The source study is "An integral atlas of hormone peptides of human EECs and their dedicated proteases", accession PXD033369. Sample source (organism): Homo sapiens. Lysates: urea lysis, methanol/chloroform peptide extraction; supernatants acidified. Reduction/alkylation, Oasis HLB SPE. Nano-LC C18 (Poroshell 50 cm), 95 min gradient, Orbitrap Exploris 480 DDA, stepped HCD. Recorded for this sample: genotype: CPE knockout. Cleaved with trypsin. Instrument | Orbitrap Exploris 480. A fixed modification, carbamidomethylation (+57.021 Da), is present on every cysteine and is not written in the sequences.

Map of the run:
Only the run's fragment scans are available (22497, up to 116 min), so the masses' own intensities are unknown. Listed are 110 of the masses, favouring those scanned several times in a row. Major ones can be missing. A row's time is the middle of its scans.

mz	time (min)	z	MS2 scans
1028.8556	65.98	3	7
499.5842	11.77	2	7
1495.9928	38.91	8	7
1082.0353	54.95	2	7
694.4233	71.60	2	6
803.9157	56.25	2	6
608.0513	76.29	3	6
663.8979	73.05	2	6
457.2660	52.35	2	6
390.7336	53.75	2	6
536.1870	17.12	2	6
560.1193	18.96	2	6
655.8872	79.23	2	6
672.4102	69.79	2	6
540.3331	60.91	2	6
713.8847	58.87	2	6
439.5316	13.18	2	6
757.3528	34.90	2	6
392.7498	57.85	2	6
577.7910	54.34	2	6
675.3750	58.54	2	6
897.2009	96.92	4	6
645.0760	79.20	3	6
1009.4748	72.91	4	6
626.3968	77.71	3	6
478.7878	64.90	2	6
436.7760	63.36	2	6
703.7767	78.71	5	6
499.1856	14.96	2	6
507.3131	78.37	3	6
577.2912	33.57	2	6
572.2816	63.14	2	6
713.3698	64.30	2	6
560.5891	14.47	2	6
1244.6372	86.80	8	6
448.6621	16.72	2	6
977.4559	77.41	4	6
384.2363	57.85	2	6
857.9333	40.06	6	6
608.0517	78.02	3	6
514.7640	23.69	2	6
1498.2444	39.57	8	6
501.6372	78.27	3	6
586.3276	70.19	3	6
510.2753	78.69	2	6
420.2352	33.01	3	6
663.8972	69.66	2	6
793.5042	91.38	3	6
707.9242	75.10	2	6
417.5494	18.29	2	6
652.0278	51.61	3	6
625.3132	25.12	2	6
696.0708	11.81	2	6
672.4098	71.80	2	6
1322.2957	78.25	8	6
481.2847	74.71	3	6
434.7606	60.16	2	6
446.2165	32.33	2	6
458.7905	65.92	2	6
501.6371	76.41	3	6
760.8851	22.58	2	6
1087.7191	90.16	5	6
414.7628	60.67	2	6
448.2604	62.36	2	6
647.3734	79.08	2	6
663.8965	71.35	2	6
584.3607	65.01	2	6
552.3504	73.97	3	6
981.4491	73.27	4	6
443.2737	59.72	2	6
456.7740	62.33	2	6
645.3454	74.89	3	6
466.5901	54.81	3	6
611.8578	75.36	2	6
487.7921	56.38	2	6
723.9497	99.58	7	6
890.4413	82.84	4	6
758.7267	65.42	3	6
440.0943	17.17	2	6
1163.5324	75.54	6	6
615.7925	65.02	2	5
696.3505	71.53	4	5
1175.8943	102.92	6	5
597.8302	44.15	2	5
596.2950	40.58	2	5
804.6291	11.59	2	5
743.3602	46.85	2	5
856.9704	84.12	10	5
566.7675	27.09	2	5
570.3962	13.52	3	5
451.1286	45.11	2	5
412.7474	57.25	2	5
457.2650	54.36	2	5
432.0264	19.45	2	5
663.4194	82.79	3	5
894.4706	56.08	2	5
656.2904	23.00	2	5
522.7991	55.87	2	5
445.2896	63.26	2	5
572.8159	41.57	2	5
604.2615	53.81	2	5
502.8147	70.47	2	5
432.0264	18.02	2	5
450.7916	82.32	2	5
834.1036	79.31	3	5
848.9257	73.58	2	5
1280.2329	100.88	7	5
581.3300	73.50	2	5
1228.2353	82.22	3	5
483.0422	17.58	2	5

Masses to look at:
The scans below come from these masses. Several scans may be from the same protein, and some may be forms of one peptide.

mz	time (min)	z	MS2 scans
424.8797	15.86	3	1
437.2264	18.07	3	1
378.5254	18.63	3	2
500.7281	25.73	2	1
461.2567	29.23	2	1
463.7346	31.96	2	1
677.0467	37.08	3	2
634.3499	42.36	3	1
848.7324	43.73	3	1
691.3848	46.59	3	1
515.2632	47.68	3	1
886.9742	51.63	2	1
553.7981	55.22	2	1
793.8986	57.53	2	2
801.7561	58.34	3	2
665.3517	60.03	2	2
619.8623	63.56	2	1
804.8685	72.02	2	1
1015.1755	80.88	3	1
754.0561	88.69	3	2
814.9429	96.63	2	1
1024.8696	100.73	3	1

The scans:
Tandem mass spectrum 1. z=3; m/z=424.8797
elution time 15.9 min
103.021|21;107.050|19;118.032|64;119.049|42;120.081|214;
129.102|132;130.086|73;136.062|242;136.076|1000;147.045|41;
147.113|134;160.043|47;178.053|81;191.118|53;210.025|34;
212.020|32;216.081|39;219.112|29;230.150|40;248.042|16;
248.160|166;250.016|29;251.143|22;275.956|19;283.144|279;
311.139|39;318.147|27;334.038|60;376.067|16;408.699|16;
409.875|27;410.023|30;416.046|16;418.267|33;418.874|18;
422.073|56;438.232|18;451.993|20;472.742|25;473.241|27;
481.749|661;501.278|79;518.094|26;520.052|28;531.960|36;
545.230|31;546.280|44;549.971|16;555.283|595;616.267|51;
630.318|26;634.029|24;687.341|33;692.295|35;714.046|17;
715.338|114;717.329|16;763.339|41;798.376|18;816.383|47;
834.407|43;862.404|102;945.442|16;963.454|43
Fragment matches:
- 120.08: Imm-F
- 129.10: y_1-H2O
- 130.09: y_1-NH3
- 136.08: Imm-Y
- 147.11: y_1
- 230.15: y_2-H2O
- 248.16: y_2
- 283.14: a_2
- 311.14: b_2
- 418.27: y_4
- 418.87: parent-H2O+++
- 438.23: y_8++
- 472.74: y_9-H2O++
- 473.24: y_9-H2O++ iso1
- 481.75: y_9++
- 546.28: y_10-H2O++
- 555.28: y_10++
Best candidate: YFSERGDAVTK - near certain, 99%
Protein: Proteasome activator complex subunit 1 (PSME1, Q06323)

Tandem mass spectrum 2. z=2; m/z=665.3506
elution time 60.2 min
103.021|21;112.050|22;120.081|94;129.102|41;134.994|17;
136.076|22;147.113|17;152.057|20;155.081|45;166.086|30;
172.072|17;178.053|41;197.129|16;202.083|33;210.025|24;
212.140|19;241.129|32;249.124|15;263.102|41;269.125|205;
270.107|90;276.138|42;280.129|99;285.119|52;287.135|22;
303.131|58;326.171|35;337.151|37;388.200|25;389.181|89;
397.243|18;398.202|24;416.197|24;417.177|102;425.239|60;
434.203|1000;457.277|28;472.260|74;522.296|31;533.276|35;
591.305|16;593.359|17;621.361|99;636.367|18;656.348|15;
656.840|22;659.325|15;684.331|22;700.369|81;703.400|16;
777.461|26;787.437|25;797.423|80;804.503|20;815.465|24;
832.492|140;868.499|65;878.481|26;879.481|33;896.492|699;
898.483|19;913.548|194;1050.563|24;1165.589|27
Fragment matches:
- 120.08: Imm-F
- 155.08: PG internal
- 166.09: y_1
- 172.07: GN internal
- 197.13: PV internal
- 212.14: b_2-CH4SO
- 263.10: y_2-NH3
- 269.13: PGN internal
- 276.14: b_2
- 280.13: y_2
- 326.17: PDL internal
- 337.15: y_3
- 417.18: y_4-NH3
- 425.24: VPDL internal
- 434.20: y_4
- 472.26: b_4
- 522.30: PVPDL internal
- 533.28: y_5
- 621.36: PVPDLV internal
- 656.35: parent-H2O++
- 656.84: parent-NH3++
- 797.42: b_7
- 832.49: b_8-CH4SO
- 868.50: a_8
- 878.48: b_8-H2O
- 896.49: b_8
- 1050.56: b_10
Best candidate: M(+15.99)KPVPDLVPGNF - near certain, 99%
Protein: Fibrinogen alpha chain (FGA, P02671)

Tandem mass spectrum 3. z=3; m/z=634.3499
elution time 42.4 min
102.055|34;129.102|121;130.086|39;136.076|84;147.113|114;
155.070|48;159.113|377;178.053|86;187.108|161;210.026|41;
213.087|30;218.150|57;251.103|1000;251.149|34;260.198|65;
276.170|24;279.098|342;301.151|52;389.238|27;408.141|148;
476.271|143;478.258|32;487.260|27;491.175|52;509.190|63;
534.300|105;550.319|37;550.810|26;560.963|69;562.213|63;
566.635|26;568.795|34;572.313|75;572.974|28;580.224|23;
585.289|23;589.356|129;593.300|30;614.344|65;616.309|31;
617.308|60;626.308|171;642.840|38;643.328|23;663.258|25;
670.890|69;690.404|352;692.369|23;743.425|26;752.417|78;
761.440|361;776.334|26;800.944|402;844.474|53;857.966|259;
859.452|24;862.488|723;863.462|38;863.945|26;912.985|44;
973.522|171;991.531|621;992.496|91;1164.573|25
Fragment matches:
- 129.10: y_1-H2O
- 130.09: y_1-NH3
- 136.08: Imm-Y
- 147.11: y_1
- 159.11: y_3++
- 187.11: b_2
- 218.15: y_2
- 301.15: b_3
- 534.30: y_14+++
- 550.32: y_10++
- 572.31: y_15+++
- 614.34: y_11++
- 670.89: y_12++
- 752.42: y_13++
- 800.94: y_14++
- 857.97: y_15++
Best candidate: SVNPYLQGQRLDNVVAK - near certain, 99%
Protein: Neuroendocrine protein 7B2 (SCG5, P05408)
Another precursor seems to contribute: DYETATLSEIK/2 at m/z 635.32, with y_2 260.20, b_2 279.10, y_3 389.24, b_3 408.14, y_4 476.27, b_4 509.19, b_5 580.22, y_5 589.36, y_6 690.40, y_7 761.44, y_8 862.49, y_9 991.53

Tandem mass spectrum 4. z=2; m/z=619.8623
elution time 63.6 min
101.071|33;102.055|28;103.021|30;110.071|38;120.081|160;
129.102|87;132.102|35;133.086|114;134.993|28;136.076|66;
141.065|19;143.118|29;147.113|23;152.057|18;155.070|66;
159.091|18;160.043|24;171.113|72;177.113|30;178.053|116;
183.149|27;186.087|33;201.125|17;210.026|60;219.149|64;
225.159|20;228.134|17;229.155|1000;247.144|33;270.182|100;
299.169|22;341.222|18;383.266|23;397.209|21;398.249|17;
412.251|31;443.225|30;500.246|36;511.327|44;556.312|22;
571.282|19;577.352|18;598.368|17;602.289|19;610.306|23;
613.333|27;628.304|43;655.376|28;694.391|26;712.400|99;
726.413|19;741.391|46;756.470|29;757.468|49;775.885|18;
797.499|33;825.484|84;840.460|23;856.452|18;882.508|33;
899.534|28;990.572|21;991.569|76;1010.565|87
Fragment matches:
- 101.07: Imm-Q
- 132.10: y_1
- 143.12: a_2
- 171.11: b_2
- 186.09: GQ internal
- 228.13: GGI internal
- 229.16: y_2
- 270.18: b_3
- 299.17: IGQ internal
- 383.27: b_4
- 397.21: y_4-NH3
- 511.33: b_6
- 655.38: b_8
- 694.39: b_9-H2O
- 712.40: b_9
- 825.48: b_10
- 856.45: y_10
- 882.51: b_11
- 1010.57: b_12
Best candidate: VAVLGASGGIGQPL - near certain, 99%
Protein: Malate dehydrogenase, mitochondrial (MDH2, P40926)

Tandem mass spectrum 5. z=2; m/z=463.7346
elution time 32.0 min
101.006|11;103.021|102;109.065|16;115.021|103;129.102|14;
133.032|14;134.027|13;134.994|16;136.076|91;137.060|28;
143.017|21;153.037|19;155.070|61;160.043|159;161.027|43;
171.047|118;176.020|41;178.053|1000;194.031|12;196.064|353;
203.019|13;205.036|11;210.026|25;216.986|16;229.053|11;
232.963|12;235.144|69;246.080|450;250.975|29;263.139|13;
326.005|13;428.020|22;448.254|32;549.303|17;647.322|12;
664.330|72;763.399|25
Fragment matches:
- 129.10: y_1-H2O
- 136.08: Imm-Y
- 235.14: a_2
- 263.14: b_2
- 448.25: y_4
- 549.30: y_5
- 664.33: y_6
- 763.40: y_7
Best candidate: YVDTPFGK - very likely, 85%
Protein: S-methyl-5'-thioadenosine phosphorylase (MTAP, Q13126)

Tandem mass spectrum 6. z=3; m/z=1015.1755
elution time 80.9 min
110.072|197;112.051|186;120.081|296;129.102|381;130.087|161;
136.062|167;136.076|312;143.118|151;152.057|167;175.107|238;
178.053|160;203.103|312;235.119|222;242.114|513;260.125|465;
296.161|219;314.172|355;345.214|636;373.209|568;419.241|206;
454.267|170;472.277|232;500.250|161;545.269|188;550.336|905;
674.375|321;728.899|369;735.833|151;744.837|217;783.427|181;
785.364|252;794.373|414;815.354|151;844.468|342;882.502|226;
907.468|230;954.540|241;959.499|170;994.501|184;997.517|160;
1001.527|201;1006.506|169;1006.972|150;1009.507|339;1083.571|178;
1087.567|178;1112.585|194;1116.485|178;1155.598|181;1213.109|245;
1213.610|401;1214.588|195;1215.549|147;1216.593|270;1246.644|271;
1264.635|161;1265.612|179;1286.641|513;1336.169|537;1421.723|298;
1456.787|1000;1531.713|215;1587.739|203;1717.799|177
Fragment matches:
- 110.07: Imm-H
- 136.08: Imm-Y
- 175.11: a_2
- 203.10: b_2
- 235.12: PH internal
- 242.11: b_3-H2O
- 260.13: b_3
- 345.21: a_4
- 373.21: b_4
- 419.24: ALPH internal
- 454.27: b_5-H2O
- 472.28: b_5
- 550.34: y_5
- 728.90: y_13++
- 735.83: b_15-H2O++
- 744.84: b_15++
- 785.36: b_16-H2O++
- 794.37: b_16++
- 954.54: y_9
- 1009.51: parent-NH3+++
- 1155.60: y_22++
- 1213.11: y_23++
- 1213.61: y_23++ iso1
- 1246.64: y_11
- 1336.17: y_25++
- 1456.79: y_13
- 1587.74: b_16
Best candidate: TTGIVM(+15.99)DSGDGVTHTVPIYEGYALPHAIL - very likely, 90%
Protein: Actin, cytoplasmic 1 (ACTB, P60709) (or a close relative)

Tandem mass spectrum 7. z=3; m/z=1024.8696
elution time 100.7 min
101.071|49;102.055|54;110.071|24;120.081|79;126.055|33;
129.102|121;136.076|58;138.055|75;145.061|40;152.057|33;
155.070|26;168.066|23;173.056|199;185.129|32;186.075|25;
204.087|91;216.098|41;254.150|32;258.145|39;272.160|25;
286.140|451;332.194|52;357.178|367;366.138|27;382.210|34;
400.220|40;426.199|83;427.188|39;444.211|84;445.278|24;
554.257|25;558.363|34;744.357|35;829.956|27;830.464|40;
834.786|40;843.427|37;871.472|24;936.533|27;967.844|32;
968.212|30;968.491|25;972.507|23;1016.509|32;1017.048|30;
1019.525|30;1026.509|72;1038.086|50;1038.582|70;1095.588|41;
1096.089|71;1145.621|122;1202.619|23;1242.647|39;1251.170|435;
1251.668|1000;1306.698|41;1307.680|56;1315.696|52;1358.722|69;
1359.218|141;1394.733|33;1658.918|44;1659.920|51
Fragment matches:
- 101.07: Imm-Q
- 102.06: Imm-E
- 120.08: Imm-F
- 129.10: y_1-H2O
- 145.06: a_1
- 173.06: b_1
- 185.13: LA internal
- 216.10: SQ internal
- 254.15: LAS-H2O internal
- 258.15: a_2
- 272.16: LAS internal
- 286.14: b_2
- 332.19: y_3
- 357.18: b_3
- 400.22: LASQ internal
- 426.20: b_4-H2O
- 444.21: b_4
- 445.28: y_4
- 554.26: b_5-H2O
- 558.36: y_5
- 829.96: y_16++
- 830.46: y_16++ iso1
- 1038.09: y_20++
- 1038.58: y_20++ iso1
- 1095.59: y_21++
- 1096.09: y_21++ iso1
- 1145.62: y_10
- 1242.65: y_24-NH3++
- 1251.17: y_24++
- 1251.67: y_24++ iso1
- 1306.70: y_25-NH3++
- 1358.72: y_26++
- 1359.22: y_26++ iso1
- 1658.92: y_16
- 1659.92: y_16 iso1
Best candidate: (+43.01)-ELASQPDVDGFLVGGASLKPEFVDIINAK - toss-up, 40%
Protein: Triosephosphate isomerase (TPI1, P60174), if the peptide is right

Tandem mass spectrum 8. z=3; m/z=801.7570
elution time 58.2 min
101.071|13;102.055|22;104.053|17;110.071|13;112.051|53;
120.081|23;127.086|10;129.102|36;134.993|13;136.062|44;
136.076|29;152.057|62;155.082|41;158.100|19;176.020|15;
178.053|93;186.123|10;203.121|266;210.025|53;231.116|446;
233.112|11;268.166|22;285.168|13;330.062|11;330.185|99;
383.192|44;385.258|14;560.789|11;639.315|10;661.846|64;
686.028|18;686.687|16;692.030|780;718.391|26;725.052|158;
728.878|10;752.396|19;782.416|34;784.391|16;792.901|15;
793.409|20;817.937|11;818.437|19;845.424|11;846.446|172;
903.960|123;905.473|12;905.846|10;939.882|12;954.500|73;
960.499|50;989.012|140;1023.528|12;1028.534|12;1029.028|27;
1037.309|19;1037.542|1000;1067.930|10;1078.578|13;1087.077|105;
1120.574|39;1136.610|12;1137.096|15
Fragment matches:
- 101.07: Imm-Q
- 102.06: Imm-E
- 104.05: Imm-M
- 127.09: PG-CO internal
- 155.08: PG internal
- 203.12: a_2
- 231.12: b_2
- 268.17: PGL internal
- 330.19: b_3
- 383.19: PGLD internal
- 385.26: y_3
- 661.85: y_11++
- 692.03: y_19+++
- 718.39: y_12++
- 725.05: y_20+++
- 782.42: y_13++
- 817.94: y_14++
- 818.44: y_14++ iso1
- 846.45: y_15++
- 903.96: y_16++
- 954.50: y_8
- 960.50: y_17++
- 989.01: y_18++
- 1028.53: y_19-H2O++
- 1029.03: y_19-NH3++
- 1037.54: y_19++
- 1087.08: y_20++
- 1136.61: y_21++
Best candidate: MVVPGLDGAQIPRDPSQQELPR - near certain, 99%
Protein: Fatty acid synthase (FASN, P49327)

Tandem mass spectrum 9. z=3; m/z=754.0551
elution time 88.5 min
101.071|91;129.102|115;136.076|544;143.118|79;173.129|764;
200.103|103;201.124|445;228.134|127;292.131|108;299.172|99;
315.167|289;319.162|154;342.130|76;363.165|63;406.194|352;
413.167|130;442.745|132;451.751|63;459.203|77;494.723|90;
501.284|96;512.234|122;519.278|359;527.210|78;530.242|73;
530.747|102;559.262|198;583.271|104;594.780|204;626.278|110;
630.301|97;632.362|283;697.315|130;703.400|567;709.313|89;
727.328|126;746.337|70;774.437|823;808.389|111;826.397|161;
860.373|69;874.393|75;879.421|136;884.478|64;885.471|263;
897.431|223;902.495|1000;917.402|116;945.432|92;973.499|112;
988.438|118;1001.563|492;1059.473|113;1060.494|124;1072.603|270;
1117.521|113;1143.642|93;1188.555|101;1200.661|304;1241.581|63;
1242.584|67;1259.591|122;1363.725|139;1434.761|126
Fragment matches:
- 101.07: Imm-Q
- 129.10: y_1-H2O
- 136.08: Imm-Y
- 173.13: a_2
- 200.10: QA internal
- 201.12: b_2
- 228.13: IN internal
- 292.13: AYG internal
- 299.17: AVQ internal
- 315.17: b_3
- 319.16: y_3
- 342.13: PDE internal
- 363.17: AYGA internal
- 406.19: y_4
- 413.17: PDEA internal
- 442.75: y_9-H2O++
- 451.75: y_9++
- 501.28: y_10++
- 512.23: PDEAV internal
- 519.28: y_5
- 583.27: PDEAVA internal
- 632.36: y_6
- 703.40: y_7
- 709.31: b_7-H2O
- 727.33: b_7
- 774.44: y_8
- 808.39: b_8-H2O
- 826.40: b_8
- 879.42: b_9-H2O
- 884.48: y_9-H2O
- 885.47: y_9-NH3
- 897.43: b_9
- 902.50: y_9
- 973.50: y_20++
- 1001.56: y_10
- 1060.49: b_10
- 1072.60: y_11
- 1117.52: b_11
- 1143.64: y_12
- 1188.56: b_12
- 1200.66: y_13
- 1241.58: b_13-H2O
- 1242.58: b_13-H2O iso1
- 1259.59: b_13
- 1363.73: y_14
- 1434.76: y_15
Best candidate: SINPDEAVAYGAAVQAAILSGDK - near certain, 99%
Protein: Heat shock cognate 71 kDa protein (HSPA8, P11142)

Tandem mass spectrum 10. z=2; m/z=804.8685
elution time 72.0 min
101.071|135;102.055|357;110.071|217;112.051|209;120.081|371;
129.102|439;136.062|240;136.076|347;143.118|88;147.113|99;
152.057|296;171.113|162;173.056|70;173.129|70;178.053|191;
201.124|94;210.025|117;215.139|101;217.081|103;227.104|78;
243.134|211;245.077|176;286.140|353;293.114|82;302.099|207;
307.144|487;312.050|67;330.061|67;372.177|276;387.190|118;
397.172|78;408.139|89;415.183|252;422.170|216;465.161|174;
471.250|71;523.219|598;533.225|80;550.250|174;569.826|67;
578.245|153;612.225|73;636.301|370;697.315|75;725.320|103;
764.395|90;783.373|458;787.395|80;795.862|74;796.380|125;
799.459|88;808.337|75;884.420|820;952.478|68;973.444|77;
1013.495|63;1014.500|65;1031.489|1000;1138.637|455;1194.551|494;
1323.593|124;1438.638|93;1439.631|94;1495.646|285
Fragment matches:
- 102.06: Imm-E
- 120.08: Imm-F
- 129.10: y_1-H2O
- 136.08: Imm-Y
- 143.12: a_2
- 147.11: y_1
- 171.11: b_2
- 173.06: GD internal
- 215.14: IT internal
- 217.08: TD internal
- 245.08: DE internal
- 286.14: b_3
- 293.11: EY internal
- 302.10: GDE internal
- 307.14: y_2
- 387.19: a_4
- 397.17: b_4-H2O
- 408.14: DEY internal
- 415.18: b_4
- 422.17: y_3
- 465.16: GDEY internal
- 523.22: y_4
- 550.25: a_5
- 578.25: b_5
- 636.30: y_5
- 725.32: b_6
- 783.37: y_6
- 795.86: parent-H2O++
- 884.42: y_7
- 1031.49: y_8
- 1194.55: y_9
- 1323.59: y_10
- 1495.65: y_12
Best candidate: IGDEYFTFITDCK - near certain, 99%
Protein: T-complex protein 1 subunit gamma (CCT3, P49368)

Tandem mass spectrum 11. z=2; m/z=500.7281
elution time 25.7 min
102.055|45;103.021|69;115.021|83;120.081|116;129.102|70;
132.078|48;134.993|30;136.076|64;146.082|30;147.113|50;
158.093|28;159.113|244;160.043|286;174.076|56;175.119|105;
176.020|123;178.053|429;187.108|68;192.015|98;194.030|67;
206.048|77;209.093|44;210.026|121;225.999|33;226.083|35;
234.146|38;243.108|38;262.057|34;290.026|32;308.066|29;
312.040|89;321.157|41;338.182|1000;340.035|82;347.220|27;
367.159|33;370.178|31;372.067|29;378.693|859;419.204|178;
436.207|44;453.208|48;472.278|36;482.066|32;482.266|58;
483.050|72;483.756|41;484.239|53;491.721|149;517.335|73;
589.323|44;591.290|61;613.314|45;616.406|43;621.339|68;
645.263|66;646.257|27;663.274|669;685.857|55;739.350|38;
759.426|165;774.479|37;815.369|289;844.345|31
Fragment matches:
- 102.06: a_1
- 120.08: Imm-F
- 136.08: Imm-Y
- 158.09: y_1-NH3
- 175.12: y_1
- 321.16: y_2-NH3
- 338.18: y_2
- 370.18: y_5-NH3++
- 378.69: y_5++
- 419.20: DFR internal
- 436.21: y_6++
- 453.21: y_3
- 491.72: parent-H2O++
- 645.26: b_5-H2O
- 663.27: b_5
- 739.35: y_5-NH3
Best candidate: EDFRDYR - near certain, 98%
Protein: Alpha-actinin-1 (ACTN1, P12814) (or a close relative)

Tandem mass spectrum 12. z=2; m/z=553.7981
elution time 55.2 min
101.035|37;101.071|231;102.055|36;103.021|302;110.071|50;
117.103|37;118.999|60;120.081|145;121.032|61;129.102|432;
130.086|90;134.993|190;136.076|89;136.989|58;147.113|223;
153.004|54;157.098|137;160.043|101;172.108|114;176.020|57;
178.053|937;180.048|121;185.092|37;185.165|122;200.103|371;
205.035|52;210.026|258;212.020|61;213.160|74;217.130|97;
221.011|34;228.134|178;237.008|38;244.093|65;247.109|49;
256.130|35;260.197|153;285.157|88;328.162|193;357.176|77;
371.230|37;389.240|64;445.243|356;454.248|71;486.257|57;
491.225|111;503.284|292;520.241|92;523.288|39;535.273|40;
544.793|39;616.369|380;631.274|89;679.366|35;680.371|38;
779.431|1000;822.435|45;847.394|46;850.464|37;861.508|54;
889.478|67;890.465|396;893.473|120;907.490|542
Fragment matches:
- 101.04: b_1
- 101.07: Imm-Q
- 102.06: Imm-E
- 129.10: y_1-H2O
- 130.09: y_1-NH3
- 136.08: Imm-Y
- 147.11: y_1
- 172.11: a_2
- 200.10: b_2
- 228.13: VQ internal
- 244.09: NE internal
- 260.20: y_2
- 328.16: b_3
- 357.18: LNE internal
- 371.23: y_3-H2O
- 389.24: y_3
- 445.24: y_7-H2O++
- 454.25: y_7++
- 486.26: y_4-NH3
- 491.23: b_4
- 503.28: y_4
- 520.24: YLNE internal
- 544.79: parent-H2O++
- 616.37: y_5
- 779.43: y_6
- 847.39: b_7
- 889.48: y_7-H2O
- 890.47: y_7-NH3
- 907.49: y_7
Best candidate: (+43.01)-GVQYLNEIK - very likely, 85%
Protein: Elongation factor 2 (EEF2, P13639)

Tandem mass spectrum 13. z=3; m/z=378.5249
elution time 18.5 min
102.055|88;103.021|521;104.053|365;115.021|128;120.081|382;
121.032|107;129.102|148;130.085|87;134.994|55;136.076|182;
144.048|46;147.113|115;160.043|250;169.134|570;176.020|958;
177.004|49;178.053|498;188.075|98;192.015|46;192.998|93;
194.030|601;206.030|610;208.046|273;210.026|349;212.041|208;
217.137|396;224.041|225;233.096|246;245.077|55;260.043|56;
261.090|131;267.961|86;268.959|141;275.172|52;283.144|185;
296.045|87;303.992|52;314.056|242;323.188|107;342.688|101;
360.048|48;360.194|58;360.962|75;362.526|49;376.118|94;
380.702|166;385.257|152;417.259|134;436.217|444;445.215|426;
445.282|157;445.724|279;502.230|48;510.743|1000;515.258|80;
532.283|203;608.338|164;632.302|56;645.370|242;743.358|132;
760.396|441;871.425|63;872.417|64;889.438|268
Fragment matches:
- 102.06: Imm-E
- 104.05: Imm-M
- 129.10: y_1-H2O
- 130.09: y_1-NH3
- 147.11: y_1
- 217.14: a_2
- 323.19: y_5++
- 376.12: MED internal
- 380.70: y_6++
- 417.26: y_3
- 436.22: y_7-H2O++
- 502.23: y_8-NH3++
- 510.74: y_8++
- 515.26: y_4-NH3
- 532.28: y_4
- 645.37: y_5
- 760.40: y_6
- 871.43: y_7-H2O
- 872.42: y_7-NH3
- 889.44: y_7
Best candidate: LMEDLDRNK - near certain, 99%
Protein: Protein S100-A6 (S100A6, P06703)

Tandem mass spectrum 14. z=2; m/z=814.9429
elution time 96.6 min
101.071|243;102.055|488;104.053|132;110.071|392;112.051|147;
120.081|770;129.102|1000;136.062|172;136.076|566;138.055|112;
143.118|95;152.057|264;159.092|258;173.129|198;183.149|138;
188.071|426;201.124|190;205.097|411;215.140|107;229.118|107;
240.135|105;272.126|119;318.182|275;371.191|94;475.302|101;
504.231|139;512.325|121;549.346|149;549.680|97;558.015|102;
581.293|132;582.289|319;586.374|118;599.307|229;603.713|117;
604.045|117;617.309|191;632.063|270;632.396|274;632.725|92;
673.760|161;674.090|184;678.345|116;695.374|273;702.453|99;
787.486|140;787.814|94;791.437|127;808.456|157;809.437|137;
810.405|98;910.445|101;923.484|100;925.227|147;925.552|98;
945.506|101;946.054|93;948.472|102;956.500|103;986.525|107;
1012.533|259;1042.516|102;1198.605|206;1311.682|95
Fragment matches:
- 101.07: Imm-Q
- 102.06: Imm-E
- 159.09: Imm-W
- 205.10: y_1
- 272.13: b_3-H2O
- 318.18: y_2
- 371.19: b_4-H2O
- 504.23: b_5
- 582.29: PIENQ internal
- 599.31: b_6-H2O
- 617.31: b_6
- 695.37: PIENQL internal
- 809.44: b_8-H2O
- 956.50: b_9
- 1012.53: y_8
- 1198.61: b_11
- 1311.68: b_12
Best candidate: TSTVDLPIENQLLW - very likely, 85%
Protein: Heat shock 70 kDa protein 4 (HSPA4, P34932)

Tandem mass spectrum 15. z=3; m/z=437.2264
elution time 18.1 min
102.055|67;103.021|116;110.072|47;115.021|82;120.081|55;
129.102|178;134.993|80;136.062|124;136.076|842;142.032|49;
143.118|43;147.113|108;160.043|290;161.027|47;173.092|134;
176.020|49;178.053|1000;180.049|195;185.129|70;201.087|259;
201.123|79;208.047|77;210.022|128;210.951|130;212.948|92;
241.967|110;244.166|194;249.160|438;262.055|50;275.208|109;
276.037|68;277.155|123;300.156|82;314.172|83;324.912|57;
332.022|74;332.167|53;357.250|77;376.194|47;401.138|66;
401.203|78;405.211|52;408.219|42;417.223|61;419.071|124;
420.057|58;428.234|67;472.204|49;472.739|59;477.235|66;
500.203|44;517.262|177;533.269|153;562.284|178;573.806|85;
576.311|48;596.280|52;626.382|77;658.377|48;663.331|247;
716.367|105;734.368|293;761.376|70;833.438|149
Fragment matches:
- 102.06: Imm-E
- 129.10: y_1-H2O
- 136.08: Imm-Y
- 147.11: y_1
- 249.16: a_2
- 275.21: y_2
- 277.16: b_2
- 300.16: AEV internal
- 314.17: LAE internal
- 332.17: y_6++
- 401.20: EVAT internal
- 408.22: y_8-H2O++
- 417.22: y_8++
- 472.74: y_9-H2O++
- 477.24: b_4
- 517.26: y_10++
- 562.28: y_5
- 573.81: y_11++
- 663.33: y_6
- 734.37: y_7
- 833.44: y_8
Best candidate: YLAEVATGDDKK - near certain, 99%
Protein: 14-3-3 protein sigma (SFN, P31947)

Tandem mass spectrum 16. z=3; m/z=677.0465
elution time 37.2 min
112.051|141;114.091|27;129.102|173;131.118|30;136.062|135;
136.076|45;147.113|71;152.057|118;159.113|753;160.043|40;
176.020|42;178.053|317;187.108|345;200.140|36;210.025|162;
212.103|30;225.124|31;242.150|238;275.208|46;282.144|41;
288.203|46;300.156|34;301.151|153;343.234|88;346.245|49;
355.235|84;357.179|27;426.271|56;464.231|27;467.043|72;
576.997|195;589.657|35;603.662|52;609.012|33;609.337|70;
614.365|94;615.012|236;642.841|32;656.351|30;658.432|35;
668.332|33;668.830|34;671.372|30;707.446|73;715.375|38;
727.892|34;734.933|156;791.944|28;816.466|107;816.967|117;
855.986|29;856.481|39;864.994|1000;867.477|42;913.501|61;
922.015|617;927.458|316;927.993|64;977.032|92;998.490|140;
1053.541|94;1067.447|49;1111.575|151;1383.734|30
Relative to scan 3, this peptide measures about 128.09 Da heavier. The peaks in common include scan 3's b_2, b_3 and y_1. Moved by the same mass, divided by the ion's charge: scan 3's y_2 to 346.25 (y_3 here), y_10++ to 614.37 (y_11++ here), y_12++ to 734.93 (y_13++ here), y_13++ to 816.47 (y_14++ here), y_14++ to 864.99 (y_15++ here).
Fragment matches:
- 129.10: y_1-H2O
- 136.08: Imm-Y
- 147.11: y_1
- 159.11: a_2
- 187.11: b_2
- 200.14: AK internal
- 212.10: NP internal
- 275.21: y_2
- 301.15: b_3
- 346.25: y_3
- 577.00: y_15+++
- 614.37: y_11++
- 615.01: y_16+++
- 658.43: y_6
- 671.37: parent-NH3+++
- 734.93: y_13++
- 816.47: y_14++
- 816.97: y_14++ iso1
- 855.99: y_15-H2O++
- 856.48: y_15-NH3++
- 864.99: y_15++
- 913.50: y_16-NH3++
- 922.02: y_16++
Best candidate: SVNPYLQGQRLDNVVAKK - near certain, 99%
Protein: Neuroendocrine protein 7B2 (SCG5, P05408)
Another precursor seems to contribute: IQIAPDSGGLPER/2 at m/z 676.87, with b_2 242.15, b_3 355.24, b_4 426.27, y_7 715.38, y_9 927.46, y_10 998.49, y_11 1111.58

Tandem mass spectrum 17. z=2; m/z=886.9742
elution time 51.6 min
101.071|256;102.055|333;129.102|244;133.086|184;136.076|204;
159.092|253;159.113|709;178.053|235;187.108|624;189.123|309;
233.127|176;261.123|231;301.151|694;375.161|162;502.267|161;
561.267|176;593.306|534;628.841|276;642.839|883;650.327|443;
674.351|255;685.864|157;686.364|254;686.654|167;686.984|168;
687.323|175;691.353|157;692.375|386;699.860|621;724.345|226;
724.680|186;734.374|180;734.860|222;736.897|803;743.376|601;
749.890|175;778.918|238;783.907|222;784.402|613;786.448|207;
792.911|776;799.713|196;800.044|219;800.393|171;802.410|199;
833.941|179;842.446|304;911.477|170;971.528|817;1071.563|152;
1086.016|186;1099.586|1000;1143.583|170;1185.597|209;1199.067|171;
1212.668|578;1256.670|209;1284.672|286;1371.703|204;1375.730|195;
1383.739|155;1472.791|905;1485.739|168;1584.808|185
Against scan 3, this peptide measures about 128.09 Da lighter. Recurring here: scan 3's b_2 and b_3. Moved by the same mass, divided by the ion's charge: that scan's y_14++ to 736.90 (y_13++ here).
Fragment matches:
- 101.07: Imm-Q
- 136.08: Imm-Y
- 159.11: a_2
- 187.11: b_2
- 189.12: y_2
- 233.13: PY-CO internal
- 261.12: PY internal
- 301.15: b_3
- 502.27: PYLQ internal
- 561.27: b_5
- 628.84: b_11++
- 674.35: b_6
- 734.37: b_13-H2O++
- 734.86: b_13-NH3++
- 736.90: y_13++
- 743.38: b_13++
- 783.91: b_14-H2O++
- 784.40: b_7-H2O
- 786.45: y_7
- 792.91: b_14++
- 802.41: b_7
- 842.45: b_15++
- 971.53: y_9
- 1099.59: y_10
- 1143.58: b_10
- 1212.67: y_11
- 1256.67: b_11
- 1371.70: b_12
- 1375.73: y_12
- 1472.79: y_13
- 1485.74: b_13
- 1584.81: b_14
Best candidate: SVNPYLQGQRLDNVVA - near certain, 99%
Protein: Neuroendocrine protein 7B2 (SCG5, P05408)

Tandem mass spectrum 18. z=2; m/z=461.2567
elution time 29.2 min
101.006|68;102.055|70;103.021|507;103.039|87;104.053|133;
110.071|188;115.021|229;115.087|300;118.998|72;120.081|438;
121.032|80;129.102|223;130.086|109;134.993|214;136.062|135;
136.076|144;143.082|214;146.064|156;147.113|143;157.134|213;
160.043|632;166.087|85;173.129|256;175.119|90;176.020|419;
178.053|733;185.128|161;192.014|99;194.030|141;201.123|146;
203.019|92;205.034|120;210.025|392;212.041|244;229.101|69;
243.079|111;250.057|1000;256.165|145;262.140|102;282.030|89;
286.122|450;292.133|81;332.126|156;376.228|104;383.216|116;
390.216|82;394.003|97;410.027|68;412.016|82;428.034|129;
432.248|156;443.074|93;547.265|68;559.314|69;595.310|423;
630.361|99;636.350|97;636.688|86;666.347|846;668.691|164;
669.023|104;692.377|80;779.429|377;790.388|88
Fragment matches:
- 115.09: a_2
- 129.10: y_1-H2O
- 130.09: y_1-NH3
- 136.08: Imm-Y
- 143.08: b_2
- 147.11: y_1
- 256.17: b_3
- 262.14: y_2
- 390.22: y_7++
- 432.25: y_4
- 595.31: y_5
- 666.35: y_6
- 779.43: y_7
Best candidate: AAIAYGLDK - likely, 65%; else AALAYGLDK - long shot, 30%
Protein: Heat shock cognate 71 kDa protein (HSPA8, P11142) (or a close relative)

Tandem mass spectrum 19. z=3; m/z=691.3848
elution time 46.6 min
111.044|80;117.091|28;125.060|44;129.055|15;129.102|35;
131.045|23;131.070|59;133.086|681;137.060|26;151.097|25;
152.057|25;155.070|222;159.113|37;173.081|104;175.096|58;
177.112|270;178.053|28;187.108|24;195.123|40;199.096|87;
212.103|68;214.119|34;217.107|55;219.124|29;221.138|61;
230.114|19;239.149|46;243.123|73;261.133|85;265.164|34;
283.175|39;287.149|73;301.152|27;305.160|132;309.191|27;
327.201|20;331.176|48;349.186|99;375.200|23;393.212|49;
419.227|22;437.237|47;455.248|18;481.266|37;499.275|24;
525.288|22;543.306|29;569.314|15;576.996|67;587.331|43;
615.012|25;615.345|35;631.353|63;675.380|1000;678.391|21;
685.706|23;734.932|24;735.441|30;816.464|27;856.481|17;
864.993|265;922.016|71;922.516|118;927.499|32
Fragment matches:
- 129.10: y_1-H2O
- 131.05: b_1
- 212.10: b_2-H2O
- 230.11: b_2
- 577.00: y_15+++
- 615.01: y_16+++
- 615.35: y_16+++ iso1
- 678.39: y_12++
- 685.71: parent-NH3+++
- 734.93: y_13++
- 816.46: y_14++
- 856.48: y_15-NH3++
- 864.99: y_15++
- 922.02: y_16++
- 922.52: y_16++ iso1
Best candidate: (+43.01)-SVNPYLQGQRLDNVVAKK - toss-up, 40%
Protein: Neuroendocrine protein 7B2 (SCG5, P05408), if the peptide is right

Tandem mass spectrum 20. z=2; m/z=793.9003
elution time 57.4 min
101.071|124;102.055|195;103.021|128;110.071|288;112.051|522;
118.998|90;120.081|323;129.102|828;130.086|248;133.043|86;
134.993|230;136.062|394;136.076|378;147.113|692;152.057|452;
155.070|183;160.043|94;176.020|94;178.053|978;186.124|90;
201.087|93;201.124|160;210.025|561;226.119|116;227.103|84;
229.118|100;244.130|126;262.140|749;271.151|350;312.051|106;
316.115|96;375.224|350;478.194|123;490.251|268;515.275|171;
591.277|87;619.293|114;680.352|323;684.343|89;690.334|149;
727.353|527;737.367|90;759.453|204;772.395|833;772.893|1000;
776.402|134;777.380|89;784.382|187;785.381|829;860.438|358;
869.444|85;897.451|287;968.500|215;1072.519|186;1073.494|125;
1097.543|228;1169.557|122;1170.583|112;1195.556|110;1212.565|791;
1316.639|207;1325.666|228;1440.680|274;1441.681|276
Fragment matches:
- 102.06: Imm-E
- 120.08: Imm-F
- 129.10: y_1-H2O
- 130.09: y_1-NH3
- 147.11: y_1
- 201.09: AE internal
- 201.12: DI-CO internal
- 229.12: DI internal
- 244.13: y_2-H2O
- 262.14: y_2
- 271.15: b_2
- 316.12: AED internal
- 375.22: y_3
- 490.25: y_4
- 515.28: b_4
- 619.29: y_5
- 690.33: y_6
- 727.35: b_6
- 784.38: b_7
- 785.38: parent-NH3++
- 860.44: y_8
- 897.45: b_8
- 968.50: b_9
- 1072.52: y_10
- 1097.54: b_10
- 1212.57: b_11
- 1316.64: y_12
- 1440.68: b_13
- 1441.68: b_13 iso1
Best candidate: (+43.01)-ARPFPDGLAEDIDK - likely, 80%
Protein: Elongation factor 2 (EEF2, P13639), if the peptide is right

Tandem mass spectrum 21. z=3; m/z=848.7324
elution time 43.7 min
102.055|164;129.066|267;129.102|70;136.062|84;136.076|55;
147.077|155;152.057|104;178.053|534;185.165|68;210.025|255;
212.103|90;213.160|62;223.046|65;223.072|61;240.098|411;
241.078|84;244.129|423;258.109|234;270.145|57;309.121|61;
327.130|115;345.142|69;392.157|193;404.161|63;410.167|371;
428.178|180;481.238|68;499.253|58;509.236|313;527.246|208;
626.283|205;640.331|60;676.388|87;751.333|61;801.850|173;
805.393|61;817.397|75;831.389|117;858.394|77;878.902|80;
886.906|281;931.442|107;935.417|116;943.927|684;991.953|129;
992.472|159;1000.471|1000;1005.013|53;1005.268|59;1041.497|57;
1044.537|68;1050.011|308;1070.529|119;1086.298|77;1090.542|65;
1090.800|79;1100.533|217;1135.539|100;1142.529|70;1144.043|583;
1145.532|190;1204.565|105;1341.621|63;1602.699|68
Fragment matches: nothing assigned
Best candidate: unassigned

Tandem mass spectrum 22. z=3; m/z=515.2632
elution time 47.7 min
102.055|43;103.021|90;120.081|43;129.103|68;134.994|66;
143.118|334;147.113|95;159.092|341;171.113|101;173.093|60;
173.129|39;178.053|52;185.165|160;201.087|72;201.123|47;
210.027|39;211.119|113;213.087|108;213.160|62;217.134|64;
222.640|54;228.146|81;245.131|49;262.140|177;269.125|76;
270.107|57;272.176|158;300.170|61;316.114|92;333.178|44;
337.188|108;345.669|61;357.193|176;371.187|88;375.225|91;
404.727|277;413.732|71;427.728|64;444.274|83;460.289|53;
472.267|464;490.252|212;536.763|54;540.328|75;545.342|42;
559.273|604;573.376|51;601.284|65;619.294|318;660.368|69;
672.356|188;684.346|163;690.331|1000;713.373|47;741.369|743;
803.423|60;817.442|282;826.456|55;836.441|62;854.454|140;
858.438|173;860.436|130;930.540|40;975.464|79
Fragment matches:
- 102.06: Imm-E
- 120.08: Imm-F
- 129.10: y_1-H2O
- 143.12: GL-CO internal
- 147.11: y_1
- 171.11: GL internal
- 173.09: AE-CO internal
- 201.09: AE internal
- 211.12: b_2-NH3
- 213.09: PD internal
- 217.13: PF-CO internal
- 228.15: b_2
- 245.13: PF internal
- 262.14: y_2
- 270.11: PDG internal
- 316.11: AED internal
- 345.67: y_6++
- 371.19: b_7++
- 375.23: y_3
- 427.73: b_8++
- 444.27: a_4
- 472.27: b_4
- 490.25: y_4
- 536.76: y_10++
- 601.28: y_5-H2O
- 619.29: y_5
- 684.35: b_6
- 690.33: y_6
- 713.37: a_7
- 741.37: b_7
- 803.42: y_7
- 826.46: a_8
- 836.44: b_8-H2O
- 854.45: b_8
- 860.44: y_8
- 975.46: y_9
Best candidate: ARPFPDGLAEDIDK - near certain, 99%
Protein: Elongation factor 2 (EEF2, P13639)

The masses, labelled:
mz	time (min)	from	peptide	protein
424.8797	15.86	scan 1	YFSERGDAVTK	PSME1
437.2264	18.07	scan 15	YLAEVATGDDKK	SFN
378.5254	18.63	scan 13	LMEDLDRNK	S100A6
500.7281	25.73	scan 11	EDFRDYR	ACTN1 (or a close relative)
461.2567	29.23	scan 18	AAIAYGLDK (I or L uncertain)	HSPA8 (or a close relative)
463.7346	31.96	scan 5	YVDTPFGK	MTAP
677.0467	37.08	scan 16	SVNPYLQGQRLDNVVAKK	SCG5
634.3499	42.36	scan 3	SVNPYLQGQRLDNVVAK	SCG5
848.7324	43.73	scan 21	no label	-
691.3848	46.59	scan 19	(+43.01)-SVNPYLQGQRLDNVVAKK (only a guess)	SCG5, if the peptide is right
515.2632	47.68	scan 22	ARPFPDGLAEDIDK	EEF2
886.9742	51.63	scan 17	SVNPYLQGQRLDNVVA	SCG5
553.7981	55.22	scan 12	(+43.01)-GVQYLNEIK	EEF2
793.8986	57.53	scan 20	(+43.01)-ARPFPDGLAEDIDK (uncertain)	EEF2, if the peptide is right
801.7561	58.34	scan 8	MVVPGLDGAQIPRDPSQQELPR	FASN
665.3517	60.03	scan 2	M(+15.99)KPVPDLVPGNF	FGA
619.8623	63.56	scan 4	VAVLGASGGIGQPL	MDH2
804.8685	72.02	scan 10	IGDEYFTFITDCK	CCT3
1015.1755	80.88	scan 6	TTGIVM(+15.99)DSGDGVTHTVPIYEGYALPHAIL	ACTB (or a close relative)
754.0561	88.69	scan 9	SINPDEAVAYGAAVQAAILSGDK	HSPA8
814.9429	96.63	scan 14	TSTVDLPIENQLLW	HSPA4
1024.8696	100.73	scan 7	(+43.01)-ELASQPDVDGFLVGGASLKPEFVDIINAK (only a guess)	TPI1, if the peptide is right

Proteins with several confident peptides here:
- Scans 3, 16 and 17: 3 peptides of Neuroendocrine protein 7B2 (SCG5, P05408). These scans cover residues 182-199 of its 212 residues. Scan 19 may belong here too.
- Scans 9 and 18: 2 peptides of Heat shock cognate 71 kDa protein (HSPA8, P11142). These scans cover residues 179-187 and 362-384 of its 646 residues. 1 of the peptides could also come from a close relative.
- Scans 12 and 22: 2 peptides of Elongation factor 2 (EEF2, P13639). These scans cover residues 606-619 and 668-676 of its 858 residues. Scan 20 may belong here too.